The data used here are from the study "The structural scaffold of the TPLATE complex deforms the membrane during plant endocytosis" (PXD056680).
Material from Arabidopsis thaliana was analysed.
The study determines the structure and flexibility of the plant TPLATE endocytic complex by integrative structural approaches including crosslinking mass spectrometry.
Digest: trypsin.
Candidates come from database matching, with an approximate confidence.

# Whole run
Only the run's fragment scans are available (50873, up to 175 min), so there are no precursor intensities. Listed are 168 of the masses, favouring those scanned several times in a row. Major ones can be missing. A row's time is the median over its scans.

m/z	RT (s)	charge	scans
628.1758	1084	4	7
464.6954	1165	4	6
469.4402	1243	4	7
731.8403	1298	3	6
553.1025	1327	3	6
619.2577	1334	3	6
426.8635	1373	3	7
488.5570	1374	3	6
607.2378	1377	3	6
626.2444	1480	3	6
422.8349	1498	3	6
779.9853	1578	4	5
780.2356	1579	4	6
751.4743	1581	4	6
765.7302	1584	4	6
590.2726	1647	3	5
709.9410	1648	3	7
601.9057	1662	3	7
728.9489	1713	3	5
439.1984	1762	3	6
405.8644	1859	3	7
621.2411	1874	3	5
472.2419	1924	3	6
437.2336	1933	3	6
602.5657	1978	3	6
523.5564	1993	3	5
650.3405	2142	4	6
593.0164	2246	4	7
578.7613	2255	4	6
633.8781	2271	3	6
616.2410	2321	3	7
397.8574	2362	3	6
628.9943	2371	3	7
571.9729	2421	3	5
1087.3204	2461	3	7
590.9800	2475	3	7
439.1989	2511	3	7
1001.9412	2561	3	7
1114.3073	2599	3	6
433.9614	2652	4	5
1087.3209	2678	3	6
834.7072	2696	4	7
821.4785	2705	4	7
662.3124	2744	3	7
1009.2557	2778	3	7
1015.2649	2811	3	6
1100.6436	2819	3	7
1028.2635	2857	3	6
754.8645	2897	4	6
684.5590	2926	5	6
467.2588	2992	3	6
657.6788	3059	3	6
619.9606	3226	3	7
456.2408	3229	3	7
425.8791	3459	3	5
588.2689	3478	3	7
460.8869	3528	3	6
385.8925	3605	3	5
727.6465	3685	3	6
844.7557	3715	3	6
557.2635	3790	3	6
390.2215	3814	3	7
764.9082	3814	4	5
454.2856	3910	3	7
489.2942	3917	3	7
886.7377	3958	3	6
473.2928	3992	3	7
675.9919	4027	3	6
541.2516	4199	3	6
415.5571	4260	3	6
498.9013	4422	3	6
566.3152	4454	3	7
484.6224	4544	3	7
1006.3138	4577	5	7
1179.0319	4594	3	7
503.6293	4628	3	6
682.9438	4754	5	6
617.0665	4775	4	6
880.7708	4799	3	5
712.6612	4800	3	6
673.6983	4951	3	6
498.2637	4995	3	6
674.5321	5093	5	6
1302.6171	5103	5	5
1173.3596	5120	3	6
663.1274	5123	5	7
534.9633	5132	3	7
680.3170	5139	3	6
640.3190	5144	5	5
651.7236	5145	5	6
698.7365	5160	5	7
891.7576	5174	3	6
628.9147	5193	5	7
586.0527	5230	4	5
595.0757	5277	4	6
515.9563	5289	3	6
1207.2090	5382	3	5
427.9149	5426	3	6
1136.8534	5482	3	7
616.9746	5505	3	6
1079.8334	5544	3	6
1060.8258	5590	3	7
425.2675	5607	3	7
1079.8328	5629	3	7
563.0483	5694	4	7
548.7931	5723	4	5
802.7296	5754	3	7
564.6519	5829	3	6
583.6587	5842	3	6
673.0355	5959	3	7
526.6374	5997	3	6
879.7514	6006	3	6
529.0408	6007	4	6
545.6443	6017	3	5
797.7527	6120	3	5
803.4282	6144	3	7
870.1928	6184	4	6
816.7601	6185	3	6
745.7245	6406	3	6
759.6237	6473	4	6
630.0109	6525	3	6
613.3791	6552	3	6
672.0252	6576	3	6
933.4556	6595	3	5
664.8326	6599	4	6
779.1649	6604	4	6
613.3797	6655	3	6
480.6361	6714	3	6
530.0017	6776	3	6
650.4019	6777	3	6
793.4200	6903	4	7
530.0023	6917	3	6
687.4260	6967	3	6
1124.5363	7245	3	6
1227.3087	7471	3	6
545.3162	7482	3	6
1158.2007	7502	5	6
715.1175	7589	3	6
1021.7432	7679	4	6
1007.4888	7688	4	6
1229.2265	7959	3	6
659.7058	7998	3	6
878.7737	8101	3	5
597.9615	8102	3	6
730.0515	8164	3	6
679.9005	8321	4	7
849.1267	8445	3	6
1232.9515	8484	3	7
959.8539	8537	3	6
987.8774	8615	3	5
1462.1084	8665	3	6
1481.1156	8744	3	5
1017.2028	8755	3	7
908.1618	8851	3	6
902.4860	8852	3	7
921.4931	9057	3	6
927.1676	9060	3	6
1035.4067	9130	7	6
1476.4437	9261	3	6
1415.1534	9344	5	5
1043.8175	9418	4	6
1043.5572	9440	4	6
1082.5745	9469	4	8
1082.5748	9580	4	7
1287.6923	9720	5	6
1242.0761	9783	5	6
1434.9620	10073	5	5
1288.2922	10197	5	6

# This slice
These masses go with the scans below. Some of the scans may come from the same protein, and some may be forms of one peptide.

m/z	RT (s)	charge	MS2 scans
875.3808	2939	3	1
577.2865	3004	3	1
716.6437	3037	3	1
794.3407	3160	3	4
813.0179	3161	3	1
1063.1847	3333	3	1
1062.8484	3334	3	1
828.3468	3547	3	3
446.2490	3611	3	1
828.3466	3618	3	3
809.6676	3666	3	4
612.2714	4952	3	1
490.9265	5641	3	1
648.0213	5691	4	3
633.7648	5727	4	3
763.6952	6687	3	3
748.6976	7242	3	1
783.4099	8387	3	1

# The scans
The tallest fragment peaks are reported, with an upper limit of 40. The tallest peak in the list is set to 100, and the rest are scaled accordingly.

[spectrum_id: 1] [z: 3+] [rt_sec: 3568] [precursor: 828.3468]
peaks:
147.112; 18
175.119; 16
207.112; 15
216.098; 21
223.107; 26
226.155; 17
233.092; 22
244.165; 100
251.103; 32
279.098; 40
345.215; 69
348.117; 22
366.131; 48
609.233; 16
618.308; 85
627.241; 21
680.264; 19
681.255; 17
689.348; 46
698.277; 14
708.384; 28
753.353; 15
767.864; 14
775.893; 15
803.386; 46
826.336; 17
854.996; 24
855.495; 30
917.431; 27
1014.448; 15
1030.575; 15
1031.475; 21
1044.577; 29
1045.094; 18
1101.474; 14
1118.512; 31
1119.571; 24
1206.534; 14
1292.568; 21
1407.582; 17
Assigned peaks: 147.112 is y1, 244.165 is y2, 345.215 is y3, 618.308 is y5, 689.348 is y6, 803.386 is y7, 917.431 is y8, 1031.475 is y9, 1118.512 is y10, 1292.568 is y12, 279.098 is b2, 366.131 is b3, 627.241 is b5, 698.277 is b6, 826.336 is b7, 226.155 is y2-H2O, 1014.448 is y9-NH3, 1101.474 is y10-NH3, 348.117 is b3-H2O, 609.233 is b5-H2O, 680.264 is b6-H2O, 681.255 is b6-NH3, 251.103 is a2, 216.098 is int. QS
Top hit: YDSFNAQSYDSSSNNNASE(cam)TPK
Conf.: 75%
Lower-ranked matches: -
Protein: Calcium-binding EF hand family protein (AN1_LOCUS2300, A0A654ECX6), if the peptide is right

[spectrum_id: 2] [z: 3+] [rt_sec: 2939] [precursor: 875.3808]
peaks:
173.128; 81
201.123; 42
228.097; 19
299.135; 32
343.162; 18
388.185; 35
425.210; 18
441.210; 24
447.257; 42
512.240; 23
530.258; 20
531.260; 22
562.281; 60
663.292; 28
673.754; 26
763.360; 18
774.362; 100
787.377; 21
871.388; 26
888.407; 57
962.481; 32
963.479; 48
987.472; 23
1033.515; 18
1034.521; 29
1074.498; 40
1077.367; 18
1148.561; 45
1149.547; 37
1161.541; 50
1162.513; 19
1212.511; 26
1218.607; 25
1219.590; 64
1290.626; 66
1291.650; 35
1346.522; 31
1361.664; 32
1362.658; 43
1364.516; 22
Assigned peaks: 447.257 is y4, 562.281 is y5, 774.362 is y7, 888.407 is y8, 987.472 is y9, 1074.498 is y10, 1161.541 is y11, 1212.511 is y22++, 201.123 is b2, 1364.516 is b12, 871.388 is y8-NH3, 1346.522 is b12-H2O, 673.754 is b12-H2O++, 173.128 is a2
Top hit: TVNYDSHDETDSVSSVNPDN(deam)GKDK
Conf.: 85%
Lower-ranked matches: -
Protein: Calcium-binding EF hand family protein (AN1_LOCUS2300, A0A654ECX6)

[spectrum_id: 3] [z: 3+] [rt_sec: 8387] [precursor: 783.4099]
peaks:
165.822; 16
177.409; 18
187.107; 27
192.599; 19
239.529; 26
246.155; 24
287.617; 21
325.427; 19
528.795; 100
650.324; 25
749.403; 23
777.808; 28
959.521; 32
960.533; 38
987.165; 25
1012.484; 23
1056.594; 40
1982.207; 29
Assigned peaks: 246.155 is y2, 650.324 is y6, 749.403 is y7, 959.521 is y9, 1056.594 is y10, 528.795 is y10++, 187.107 is a2
Top hit: DVDSVLQTLSSFPPIVFAGEAR
Conf.: 60%
Lower-ranked matches: -
Protein: Phospho-2-dehydro-3-deoxyheptonate aldolase 2, chloroplastic (DHS2, Q00218), if the peptide is right

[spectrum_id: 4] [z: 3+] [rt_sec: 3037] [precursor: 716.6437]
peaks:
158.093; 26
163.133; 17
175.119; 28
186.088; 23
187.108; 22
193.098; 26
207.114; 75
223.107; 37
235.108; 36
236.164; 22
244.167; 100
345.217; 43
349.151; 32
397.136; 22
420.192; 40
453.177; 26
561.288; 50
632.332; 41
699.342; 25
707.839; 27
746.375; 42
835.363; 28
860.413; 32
Assigned peaks: 244.167 is y2, 345.217 is y3, 561.288 is y5, 632.332 is y6, 746.375 is y7, 860.413 is y8, 235.108 is b2, 349.151 is b3, 420.192 is b4, 207.114 is a2, 158.093 is int. NA-CO, 186.088 is int. NA
Top hit: SFNAQSYDSSSNNNASETPK
Conf.: 90%
Lower-ranked matches: -
Protein: Calcium-binding EF hand family protein (AN1_LOCUS2300, A0A654ECX6)

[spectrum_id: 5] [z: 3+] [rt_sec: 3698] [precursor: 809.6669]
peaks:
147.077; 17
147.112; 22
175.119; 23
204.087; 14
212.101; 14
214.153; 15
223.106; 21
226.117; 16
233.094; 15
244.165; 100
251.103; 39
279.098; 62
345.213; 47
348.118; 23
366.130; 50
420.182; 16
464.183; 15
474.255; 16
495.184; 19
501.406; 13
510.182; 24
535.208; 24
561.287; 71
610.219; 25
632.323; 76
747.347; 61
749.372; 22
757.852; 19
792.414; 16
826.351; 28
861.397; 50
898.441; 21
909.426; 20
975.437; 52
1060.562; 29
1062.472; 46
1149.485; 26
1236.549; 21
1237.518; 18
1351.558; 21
Compared with scan 4, this peptide measures about 279.07 Da heavier. Shared peaks include that scan's y2, y3, y5 and y6.
Assigned peaks: 147.112 is y1, 244.165 is y2, 345.213 is y3, 474.255 is y4, 561.287 is y5, 632.323 is y6, 747.347 is y7, 861.397 is y8, 975.437 is y9, 1062.472 is y10, 1149.485 is y11, 1236.549 is y12, 1351.558 is y13, 279.098 is b2, 366.130 is b3, 348.118 is b3-H2O, 495.184 is b4-H2O, 610.219 is b5-NH3, 251.103 is a2
Top hit: YDSFNAQSYDSSSNNN(deam)ASETPK
Conf.: 95%
Lower-ranked matches: -
Protein: Calcium-binding EF hand family protein (AN1_LOCUS2300, A0A654ECX6)

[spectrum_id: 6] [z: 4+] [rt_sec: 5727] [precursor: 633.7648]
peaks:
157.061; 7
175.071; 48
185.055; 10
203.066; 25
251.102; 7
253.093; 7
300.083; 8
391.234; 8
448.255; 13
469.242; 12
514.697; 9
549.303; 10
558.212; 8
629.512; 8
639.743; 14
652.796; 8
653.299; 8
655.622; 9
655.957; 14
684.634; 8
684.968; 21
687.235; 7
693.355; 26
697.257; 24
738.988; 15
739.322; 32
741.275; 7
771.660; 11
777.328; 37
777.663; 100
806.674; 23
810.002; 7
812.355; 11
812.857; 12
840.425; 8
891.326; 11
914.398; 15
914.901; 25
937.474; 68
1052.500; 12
Assigned peaks: 391.234 is y3, 448.255 is y4, 549.303 is y5, 693.355 is y7, 840.425 is y8, 937.474 is y9, 469.242 is y9++, 1052.500 is y10, 652.796 is y12++, 812.355 is y15++, 914.398 is y17++, 655.622 is y18+++, 684.634 is y19+++, 738.988 is y20+++, 777.328 is y21+++, 203.066 is b2, 185.055 is b2-H2O, 300.083 is b3-H2O, 687.235 is b6-H2O, 891.326 is b8-H2O, 175.071 is a2, 629.512 is p-NH3++++, 251.102 is int. YS, 253.093 is int. DH, 653.299 is y12++ iso1, 655.957 is y18+++ iso1, 739.322 is y20+++ iso1, 777.663 is y21+++ iso1, 812.857 is y15++ iso1, 914.901 is y17++ iso1
Top hit: DSDYSHGFGFDDHDPFGSTGPFK
Conf.: 99%
Lower-ranked matches: -
Protein: Calcium-binding EF hand family protein (AN1_LOCUS2300, A0A654ECX6)

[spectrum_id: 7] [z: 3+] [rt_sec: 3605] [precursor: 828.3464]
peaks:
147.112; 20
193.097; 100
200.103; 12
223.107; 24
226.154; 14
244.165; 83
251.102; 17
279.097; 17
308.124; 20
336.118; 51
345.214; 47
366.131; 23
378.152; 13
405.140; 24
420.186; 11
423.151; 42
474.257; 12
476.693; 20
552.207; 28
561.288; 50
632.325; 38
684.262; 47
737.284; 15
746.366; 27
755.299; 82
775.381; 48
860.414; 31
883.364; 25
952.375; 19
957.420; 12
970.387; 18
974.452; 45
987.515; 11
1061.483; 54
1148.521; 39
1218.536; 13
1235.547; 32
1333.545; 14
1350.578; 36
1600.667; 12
Compared with scan 5, the neutral mass is about 56.04 Da heavier. Recurring here: scan 5's y1, y2, y3, y4, y5 and y6.
Assigned peaks: 147.112 is y1, 244.165 is y2, 345.214 is y3, 474.257 is y4, 561.288 is y5, 632.325 is y6, 746.366 is y7, 860.414 is y8, 974.452 is y9, 1061.483 is y10, 1148.521 is y11, 1235.547 is y12, 1350.578 is y13, 1600.667 is y15, 957.420 is y18++, 336.118 is b2, 423.151 is b3, 684.262 is b5, 755.299 is b6, 883.364 is b7, 970.387 is b8, 226.154 is y2-H2O, 1218.536 is y12-NH3, 1333.545 is y13-NH3, 405.140 is b3-H2O, 552.207 is b4-H2O, 737.284 is b6-H2O, 952.375 is b8-H2O, 193.097 is a1, 308.124 is a2, 200.103 is int. AQ, 223.107 is int. SY-CO, 251.102 is int. SY, 279.097 is int. YD, 366.131 is int. SYD, 420.186 is int. SFNA
Top hit: (cam)-YDSFNAQSYDSSSNNNASETPK
Conf.: 70%
Lower-ranked matches: -
Protein: Calcium-binding EF hand family protein (AN1_LOCUS2300, A0A654ECX6), if the peptide is right

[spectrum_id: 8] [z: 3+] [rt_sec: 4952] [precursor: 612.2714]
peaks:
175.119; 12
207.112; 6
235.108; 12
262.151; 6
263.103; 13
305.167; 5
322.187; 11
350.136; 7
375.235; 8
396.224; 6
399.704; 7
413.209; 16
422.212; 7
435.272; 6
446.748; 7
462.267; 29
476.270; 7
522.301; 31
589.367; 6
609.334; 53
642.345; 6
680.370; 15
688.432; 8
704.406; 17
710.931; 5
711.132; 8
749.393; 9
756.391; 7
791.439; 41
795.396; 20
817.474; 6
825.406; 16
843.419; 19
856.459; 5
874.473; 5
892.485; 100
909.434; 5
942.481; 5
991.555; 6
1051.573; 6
Assigned peaks: 175.119 is y1, 262.151 is y2, 375.235 is y3, 462.267 is y4, 609.334 is y5, 305.167 is y5++, 680.370 is y6, 795.396 is y7, 909.434 is y8, 263.103 is b2, 350.136 is b3, 235.108 is a2
Top hit: FDSFNSNNNDAFSLSR
Conf.: 99%
Lower-ranked matches: -
Protein: Calcium-binding EF hand family protein (AN1_LOCUS2300, A0A654ECX6)

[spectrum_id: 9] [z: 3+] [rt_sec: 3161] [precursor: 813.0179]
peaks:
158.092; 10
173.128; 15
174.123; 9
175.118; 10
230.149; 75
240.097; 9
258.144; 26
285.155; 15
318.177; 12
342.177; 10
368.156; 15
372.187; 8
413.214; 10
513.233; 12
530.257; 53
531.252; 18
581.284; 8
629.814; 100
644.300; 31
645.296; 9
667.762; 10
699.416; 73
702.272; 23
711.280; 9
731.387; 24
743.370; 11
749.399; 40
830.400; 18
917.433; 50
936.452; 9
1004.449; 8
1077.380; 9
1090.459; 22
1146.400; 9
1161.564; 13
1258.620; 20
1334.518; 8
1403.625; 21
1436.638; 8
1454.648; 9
Assigned peaks: 318.177 is y3, 530.257 is y5, 644.300 is y6, 743.370 is y7, 830.400 is y8, 917.433 is y9, 1090.459 is y20++, 258.144 is b2, 372.187 is b3, 1334.518 is b11, 667.762 is b11++, 711.280 is b12++, 513.233 is y5-NH3, 702.272 is b12-H2O++, 230.149 is a2
Top hit: (cam)-TVNYDSHDETDSVSSVNPDNGK
Conf.: 30%
Lower-ranked matches: -
Protein: Calcium-binding EF hand family protein (AN1_LOCUS2300, A0A654ECX6), if the peptide is right

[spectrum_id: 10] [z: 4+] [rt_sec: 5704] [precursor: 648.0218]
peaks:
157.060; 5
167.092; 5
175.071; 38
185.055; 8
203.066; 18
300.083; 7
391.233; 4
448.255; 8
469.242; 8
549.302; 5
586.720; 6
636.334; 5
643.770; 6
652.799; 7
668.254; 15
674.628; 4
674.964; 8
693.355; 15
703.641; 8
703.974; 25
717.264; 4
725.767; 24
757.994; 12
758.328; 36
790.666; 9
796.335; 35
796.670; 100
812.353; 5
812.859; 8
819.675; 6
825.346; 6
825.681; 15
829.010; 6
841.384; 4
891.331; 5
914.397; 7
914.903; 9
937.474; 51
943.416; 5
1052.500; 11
Compared with scan 6, the neutral mass is about 57.03 Da heavier. Shared peaks include that scan's y5, y7, y9, y9++, y10, y12++, y15++ and y17++. Shifted by that mass, divided by the ion's charge: that scan's y18+++ to 674.628, y19+++ to 703.641, y20+++ to 757.994, y21+++ to 796.335.
Assigned peaks: 391.233 is y3, 448.255 is y4, 549.302 is y5, 636.334 is y6, 693.355 is y7, 937.474 is y9, 469.242 is y9++, 1052.500 is y10, 652.799 is y12++, 812.353 is y15++, 914.397 is y17++, 674.628 is y18+++, 703.641 is y19+++, 757.994 is y20+++, 796.335 is y21+++, 825.346 is y22+++, 203.066 is b2, 185.055 is b2-H2O, 300.083 is b3-H2O, 175.071 is a2, 674.964 is y18+++ iso1, 812.859 is y15++ iso1, 825.681 is y22+++ iso1, 914.903 is y17++ iso1
Top hit: DSDYSH(cam)GFGFDDHDPFGSTGPFK
Conf.: 55%
Lower-ranked matches: DSDYSHGFGFDDH(cam)DPFGSTGPFK [5%]
These differ only in where the modification sits.
Protein: Calcium-binding EF hand family protein (AN1_LOCUS2300, A0A654ECX6), if the peptide is right

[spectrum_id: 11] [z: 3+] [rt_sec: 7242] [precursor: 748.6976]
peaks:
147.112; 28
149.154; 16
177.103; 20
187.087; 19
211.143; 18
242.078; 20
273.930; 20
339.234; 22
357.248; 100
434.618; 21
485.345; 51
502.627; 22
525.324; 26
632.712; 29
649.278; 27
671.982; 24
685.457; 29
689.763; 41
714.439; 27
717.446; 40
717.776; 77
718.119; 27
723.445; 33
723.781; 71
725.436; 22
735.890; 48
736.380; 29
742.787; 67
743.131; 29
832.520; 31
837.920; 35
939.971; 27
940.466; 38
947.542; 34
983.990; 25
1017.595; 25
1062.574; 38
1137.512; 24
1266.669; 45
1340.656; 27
Assigned peaks: 147.112 is y1, 357.248 is y3, 485.345 is y4, 685.457 is y6, 832.520 is y7, 947.542 is y8, 1062.574 is y9, 1266.669 is y11, 735.890 is y13++, 837.920 is y15++, 939.971 is y17++, 940.466 is y17++ iso1
Top hit: YDSGFGFGFGFDDFSIKPIK
Conf.: 90%
Lower-ranked matches: -
Protein: Calcium-binding EF hand family protein (AN1_LOCUS2300, A0A654ECX6)

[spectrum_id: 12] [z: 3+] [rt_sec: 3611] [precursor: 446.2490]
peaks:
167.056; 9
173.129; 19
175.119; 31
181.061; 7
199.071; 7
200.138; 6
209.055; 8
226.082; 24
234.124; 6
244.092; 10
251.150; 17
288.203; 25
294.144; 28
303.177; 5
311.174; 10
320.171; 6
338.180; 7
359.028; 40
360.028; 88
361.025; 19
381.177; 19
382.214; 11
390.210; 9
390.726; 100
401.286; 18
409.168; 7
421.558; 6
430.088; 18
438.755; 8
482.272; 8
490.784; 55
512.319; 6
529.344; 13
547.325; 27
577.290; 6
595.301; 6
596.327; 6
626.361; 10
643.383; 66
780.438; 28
Assigned peaks: 175.119 is y1, 288.203 is y2, 401.286 is y3, 529.344 is y4, 643.383 is y5, 780.438 is y6, 390.726 is y6++, 490.784 is y8++, 547.325 is y9++, 244.092 is b2, 512.319 is y4-NH3, 626.361 is y5-NH3, 382.214 is y6-NH3++, 438.755 is y7-NH3++, 482.272 is y8-NH3++, 226.082 is b2-H2O, 251.150 is int. LH, 320.171 is int. SLH-H2O, 338.180 is int. SLH
Top hit: ENLSLHNQLIR
Conf.: 99%
Lower-ranked matches: -
Protein: hypothetical protein (AT9943_LOCUS7578, A0A7G2EAU4)

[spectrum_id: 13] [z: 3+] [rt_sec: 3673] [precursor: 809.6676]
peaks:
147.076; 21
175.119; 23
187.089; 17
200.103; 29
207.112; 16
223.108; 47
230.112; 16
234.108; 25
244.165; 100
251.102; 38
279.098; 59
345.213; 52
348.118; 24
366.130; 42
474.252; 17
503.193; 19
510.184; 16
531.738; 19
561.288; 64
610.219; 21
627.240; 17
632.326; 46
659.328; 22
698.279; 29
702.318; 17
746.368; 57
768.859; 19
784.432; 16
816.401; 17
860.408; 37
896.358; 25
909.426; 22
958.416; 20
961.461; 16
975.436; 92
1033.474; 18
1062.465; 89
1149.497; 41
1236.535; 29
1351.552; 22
The same precursor as scan 5 and at about the same time. A modification may sit on another residue here, which would move the fragments between the two sites. The peaks in common include that scan's y4, y5, y6, y9, y10, y11, y12 and y13.
Assigned peaks: 244.165 is y2, 345.213 is y3, 474.252 is y4, 561.288 is y5, 632.326 is y6, 746.368 is y7, 860.408 is y8, 975.436 is y9, 1062.465 is y10, 531.738 is y10++, 1149.497 is y11, 1236.535 is y12, 1351.552 is y13, 279.098 is b2, 366.130 is b3, 627.240 is b5, 698.279 is b6, 958.416 is y9-NH3, 348.118 is b3-H2O, 610.219 is b5-NH3, 251.102 is a2, 200.103 is int. AQ
Top hit: YDSFNAQSYDSSSN(deam)NNASETPK
Conf.: 90%
Lower-ranked matches: YDSFNAQSYDSSSNN(deam)NASETPK [5%]
These differ only in where the modification sits.
Protein: Calcium-binding EF hand family protein (AN1_LOCUS2300, A0A654ECX6)

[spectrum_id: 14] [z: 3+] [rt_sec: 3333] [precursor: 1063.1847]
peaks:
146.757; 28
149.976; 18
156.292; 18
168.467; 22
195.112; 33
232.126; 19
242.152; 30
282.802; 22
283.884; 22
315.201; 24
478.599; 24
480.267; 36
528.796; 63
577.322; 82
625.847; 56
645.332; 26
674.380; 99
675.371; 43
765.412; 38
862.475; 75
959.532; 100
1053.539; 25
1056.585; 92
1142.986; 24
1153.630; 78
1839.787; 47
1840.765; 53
Assigned peaks: 315.201 is y3, 765.412 is y7, 862.475 is y8, 959.532 is y9, 480.267 is y9++, 1056.585 is y10, 528.796 is y10++, 1153.630 is y11, 577.322 is y11++, 625.847 is y12++, 674.380 is y13++, 242.152 is b2, 1839.787 is b17, 195.112 is int. PP, 645.332 is int. PPPPQQ
Top hit: IQSESESSDSHPVVDNQPPPPPPPPQQPAK as its M+1 isotope
Conf.: 90%
Lower-ranked matches: -
Protein: RRM domain-containing protein (C24_LOCUS3754, A0A5S9WMQ0)

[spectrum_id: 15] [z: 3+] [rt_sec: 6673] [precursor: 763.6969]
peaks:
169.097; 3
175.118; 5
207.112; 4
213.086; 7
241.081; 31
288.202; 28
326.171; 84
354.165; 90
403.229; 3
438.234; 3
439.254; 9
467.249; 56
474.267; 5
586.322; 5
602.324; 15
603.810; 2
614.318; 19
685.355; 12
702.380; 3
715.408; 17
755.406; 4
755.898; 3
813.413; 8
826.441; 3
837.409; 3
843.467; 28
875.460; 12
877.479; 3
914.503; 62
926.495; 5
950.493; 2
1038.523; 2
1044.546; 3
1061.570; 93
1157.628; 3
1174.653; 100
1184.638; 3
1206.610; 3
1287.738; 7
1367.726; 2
Assigned peaks: 875.460 is y8, 438.234 is y8++, 1038.523 is y9, 1206.610 is y11, 603.810 is y11++, 207.112 is a2
Top hit: SFFDDSVPSTPAYPGNLFAEK
Conf.: 60%
Lower-ranked matches: -
Protein: Calcium-binding EF hand family protein (AN1_LOCUS2300, A0A654ECX6), if the peptide is right

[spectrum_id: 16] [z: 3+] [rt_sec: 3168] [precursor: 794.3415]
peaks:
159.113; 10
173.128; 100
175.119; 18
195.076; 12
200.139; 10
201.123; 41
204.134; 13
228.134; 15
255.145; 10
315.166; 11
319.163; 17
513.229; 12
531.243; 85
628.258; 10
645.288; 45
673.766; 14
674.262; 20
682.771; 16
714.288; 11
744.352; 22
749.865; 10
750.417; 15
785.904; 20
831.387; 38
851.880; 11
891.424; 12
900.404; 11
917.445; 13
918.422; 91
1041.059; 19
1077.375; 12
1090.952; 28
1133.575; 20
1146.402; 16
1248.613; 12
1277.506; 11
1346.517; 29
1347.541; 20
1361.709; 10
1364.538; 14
Against scan 2, the neutral mass is about 243.12 Da lighter. Shared peaks include scan 2's b2 and b12. Moved by the same mass: that scan's y4 to 204.134 (y2 here), y5 to 319.163 (y3 here), y7 to 531.243 (y5 here), y8 to 645.288 (y6 here), y9 to 744.352 (y7 here).
Assigned peaks: 204.134 is y2, 319.163 is y3, 531.243 is y5, 645.288 is y6, 744.352 is y7, 831.387 is y8, 918.422 is y9, 1090.952 is y20++, 201.123 is b2, 315.166 is b3, 1277.506 is b11, 1364.538 is b12, 682.771 is b12++, 513.229 is y5-H2O, 628.258 is y6-NH3, 900.404 is y9-H2O, 1346.517 is b12-H2O, 673.766 is b12-H2O++, 674.262 is b12-NH3++, 173.128 is a2
Top hit: TVNYDSHDETDSVSSVNPDN(deam)GK
Conf.: 99%
Lower-ranked matches: -
Protein: Calcium-binding EF hand family protein (AN1_LOCUS2300, A0A654ECX6)

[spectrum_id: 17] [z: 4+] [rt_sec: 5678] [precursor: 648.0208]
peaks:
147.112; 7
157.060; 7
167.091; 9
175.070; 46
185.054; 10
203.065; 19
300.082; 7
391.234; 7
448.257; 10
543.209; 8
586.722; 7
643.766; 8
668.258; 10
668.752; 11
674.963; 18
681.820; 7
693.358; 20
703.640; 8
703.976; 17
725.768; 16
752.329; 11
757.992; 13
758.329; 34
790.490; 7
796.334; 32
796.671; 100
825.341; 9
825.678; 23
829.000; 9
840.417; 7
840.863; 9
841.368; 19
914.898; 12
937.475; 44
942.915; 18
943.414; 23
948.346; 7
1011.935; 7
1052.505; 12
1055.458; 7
Against scan 6, this peptide measures about 57.02 Da heavier. Shared peaks include scan 6's b2, y3, y4, y7, y8, y9 and y10. Moved by the same mass, divided by the ion's charge: scan 6's y15++ to 840.863, y17++ to 942.915, y19+++ to 703.640, y20+++ to 757.992, y21+++ to 796.334.
Assigned peaks: 147.112 is y1, 391.234 is y3, 448.257 is y4, 693.358 is y7, 840.417 is y8, 937.475 is y9, 1052.505 is y10, 840.863 is y15++, 942.915 is y17++, 703.640 is y19+++, 757.992 is y20+++, 796.334 is y21+++, 825.341 is y22+++, 203.065 is b2, 185.054 is b2-H2O, 300.082 is b3-H2O, 948.346 is b9-H2O, 175.070 is a2, 643.766 is p-NH3++++, 703.976 is y19+++ iso1, 758.329 is y20+++ iso1, 825.678 is y22+++ iso1, 841.368 is y15++ iso1, 943.414 is y17++ iso1
Top hit: DSDYSHGFGFDDH(cam)DPFGSTGPFK
Conf.: 55%
Lower-ranked matches: DSDYSHGFGFDD(cam)HDPFGSTGPFK [5%]; DSDYSHGFGFD(cam)DHDPFGSTGPFK [5%]
These differ only in where the modification sits.
Protein: Calcium-binding EF hand family protein (AN1_LOCUS2300, A0A654ECX6), if the peptide is right

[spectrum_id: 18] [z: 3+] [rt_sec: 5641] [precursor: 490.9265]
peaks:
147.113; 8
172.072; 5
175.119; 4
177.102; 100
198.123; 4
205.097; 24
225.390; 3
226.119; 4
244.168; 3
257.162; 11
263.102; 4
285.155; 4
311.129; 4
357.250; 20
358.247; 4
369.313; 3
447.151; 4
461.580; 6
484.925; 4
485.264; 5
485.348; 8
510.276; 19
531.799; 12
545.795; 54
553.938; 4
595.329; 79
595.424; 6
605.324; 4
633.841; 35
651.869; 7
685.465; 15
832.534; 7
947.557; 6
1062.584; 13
Relative to scan 11, this peptide measures about 773.31 Da lighter. The peaks in common include that scan's y1, y3, y4, y6, y7, y8 and y9.
Assigned peaks: 147.113 is y1, 357.250 is y3, 485.348 is y4, 685.465 is y6, 832.534 is y7, 947.557 is y8, 1062.584 is y9, 531.799 is y9++, 605.324 is y10++, 633.841 is y11++, 205.097 is b2, 177.102 is a2, 484.925 is p-H2O+++, 263.102 is int. FD, 485.264 is p-H2O+++ iso1
Top hit: GFGFDDFSIKPIK
Conf.: 99%
Lower-ranked matches: -
Protein: Calcium-binding EF hand family protein (AN1_LOCUS2300, A0A654ECX6)

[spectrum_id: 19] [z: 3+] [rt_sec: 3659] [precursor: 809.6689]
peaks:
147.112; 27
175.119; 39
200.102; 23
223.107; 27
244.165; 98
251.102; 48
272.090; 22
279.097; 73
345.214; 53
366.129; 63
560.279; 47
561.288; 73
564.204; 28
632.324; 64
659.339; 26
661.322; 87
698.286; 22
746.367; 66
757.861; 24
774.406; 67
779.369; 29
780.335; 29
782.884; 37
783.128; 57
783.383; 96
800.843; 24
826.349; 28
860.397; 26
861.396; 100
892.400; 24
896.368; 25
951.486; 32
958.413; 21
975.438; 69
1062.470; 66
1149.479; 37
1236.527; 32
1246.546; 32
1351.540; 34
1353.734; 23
The same precursor as scan 13 and at about the same time. A modification may sit on another residue here, which would move the fragments between the two sites. Shared peaks include that scan's y2, y3, y5, y6, y7, y9, y10 and y12.
Assigned peaks: 147.112 is y1, 244.165 is y2, 345.214 is y3, 561.288 is y5, 632.324 is y6, 746.367 is y7, 861.396 is y8, 975.438 is y9, 1062.470 is y10, 1236.527 is y12, 279.097 is b2, 366.129 is b3, 958.413 is y9-NH3, 251.102 is a2, 200.102 is int. AQ
Top hit: YDSFNAQSYDSSSNN(deam)NASETPK
Conf.: 80%
Lower-ranked matches: YDSFNAQSYDSSSN(deam)NNASETPK [10%]; YDSFNAQSYDSSSNNN(deam)ASETPK [5%]
These differ only in where the modification sits.
Protein: Calcium-binding EF hand family protein (AN1_LOCUS2300, A0A654ECX6)

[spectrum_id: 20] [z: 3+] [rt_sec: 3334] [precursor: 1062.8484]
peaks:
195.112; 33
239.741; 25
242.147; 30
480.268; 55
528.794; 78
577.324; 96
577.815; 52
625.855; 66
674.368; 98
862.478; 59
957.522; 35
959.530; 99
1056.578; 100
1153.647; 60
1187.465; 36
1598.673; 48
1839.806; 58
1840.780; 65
Assigned peaks: 862.478 is y8, 959.530 is y9, 480.268 is y9++, 1056.578 is y10, 528.794 is y10++, 1153.647 is y11, 577.324 is y11++, 625.855 is y12++, 674.368 is y13++, 242.147 is b2, 1187.465 is b11, 1839.806 is b17, 195.112 is int. PP
Top hit: IQSESESSDSHPVVDNQPPPPPPPPQQPAK
Conf.: 90%
Lower-ranked matches: -
Protein: RRM domain-containing protein (C24_LOCUS3754, A0A5S9WMQ0)

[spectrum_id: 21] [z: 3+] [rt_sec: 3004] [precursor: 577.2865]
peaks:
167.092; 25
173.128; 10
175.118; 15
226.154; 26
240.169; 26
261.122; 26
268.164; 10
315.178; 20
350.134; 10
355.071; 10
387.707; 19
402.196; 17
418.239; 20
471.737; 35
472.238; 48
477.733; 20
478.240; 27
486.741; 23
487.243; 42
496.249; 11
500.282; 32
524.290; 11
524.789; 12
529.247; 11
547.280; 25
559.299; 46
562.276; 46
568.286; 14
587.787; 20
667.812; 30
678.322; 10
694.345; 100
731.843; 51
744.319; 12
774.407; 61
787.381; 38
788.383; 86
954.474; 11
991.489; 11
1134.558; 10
Assigned peaks: 175.118 is y1, 774.407 is y8, 387.707 is y8++, 500.282 is y10++, 694.345 is y14++, 787.381 is y15++, 1134.558 is b10-H2O, 315.178 is a2
Top hit: (cam)-VWDASDPKPVSASSAR
Conf.: 40%
Lower-ranked matches: -
Protein: AT5G14540 protein (At5g14540, B9DHK3), if the peptide is right

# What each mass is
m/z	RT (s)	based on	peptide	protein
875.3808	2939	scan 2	TVNYDSHDETDSVSSVNPDN(deam)GKDK	Calcium-binding EF hand family protein (A0A654ECX6)
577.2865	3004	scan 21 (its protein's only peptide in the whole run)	(cam)-VWDASDPKPVSASSAR (only a guess)	AT5G14540 protein (B9DHK3), if the peptide is right (rests on one peptide)
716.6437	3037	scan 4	SFNAQSYDSSSNNNASETPK	Calcium-binding EF hand family protein (A0A654ECX6)
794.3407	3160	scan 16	TVNYDSHDETDSVSSVNPDN(deam)GK	Calcium-binding EF hand family protein (A0A654ECX6)
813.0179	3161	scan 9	(cam)-TVNYDSHDETDSVSSVNPDNGK (only a guess)	Calcium-binding EF hand family protein (A0A654ECX6), if the peptide is right
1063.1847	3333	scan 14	IQSESESSDSHPVVDNQPPPPPPPPQQPAK as its M+1 isotope	RRM domain-containing protein (A0A5S9WMQ0)
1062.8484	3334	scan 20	IQSESESSDSHPVVDNQPPPPPPPPQQPAK	RRM domain-containing protein (A0A5S9WMQ0)
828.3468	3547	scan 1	YDSFNAQSYDSSSNNNASE(cam)TPK (uncertain)	Calcium-binding EF hand family protein (A0A654ECX6), if the peptide is right
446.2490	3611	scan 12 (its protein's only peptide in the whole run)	ENLSLHNQLIR	hypothetical protein (A0A7G2EAU4) (rests on one peptide)
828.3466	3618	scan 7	(cam)-YDSFNAQSYDSSSNNNASETPK (uncertain)	Calcium-binding EF hand family protein (A0A654ECX6), if the peptide is right
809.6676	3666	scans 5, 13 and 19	YDSFNAQSYDSSSNNN(deam)ASETPK	Calcium-binding EF hand family protein (A0A654ECX6)
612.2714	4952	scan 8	FDSFNSNNNDAFSLSR	Calcium-binding EF hand family protein (A0A654ECX6)
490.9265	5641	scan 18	GFGFDDFSIKPIK	Calcium-binding EF hand family protein (A0A654ECX6)
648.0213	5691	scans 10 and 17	DSDYSHGFGFDDH(cam)DPFGSTGPFK (uncertain)	Calcium-binding EF hand family protein (A0A654ECX6), if the peptide is right
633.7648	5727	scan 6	DSDYSHGFGFDDHDPFGSTGPFK	Calcium-binding EF hand family protein (A0A654ECX6)
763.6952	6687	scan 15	SFFDDSVPSTPAYPGNLFAEK (uncertain)	Calcium-binding EF hand family protein (A0A654ECX6), if the peptide is right
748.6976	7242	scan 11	YDSGFGFGFGFDDFSIKPIK	Calcium-binding EF hand family protein (A0A654ECX6)
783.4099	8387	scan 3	DVDSVLQTLSSFPPIVFAGEAR (uncertain)	DHS2, if the peptide is right

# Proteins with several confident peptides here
- Scans 2, 4, 5, 6, 8, 11, 13, 16, 18 and 19: 8 peptides of Calcium-binding EF hand family protein (AN1_LOCUS2300, A0A654ECX6). These scans cover residues 921-944, 949-968, 1133-1148, 1173-1194 and 1208-1230 of its 1248 residues. Scans 1, 7, 9, 10, 15 and 17 may belong here too.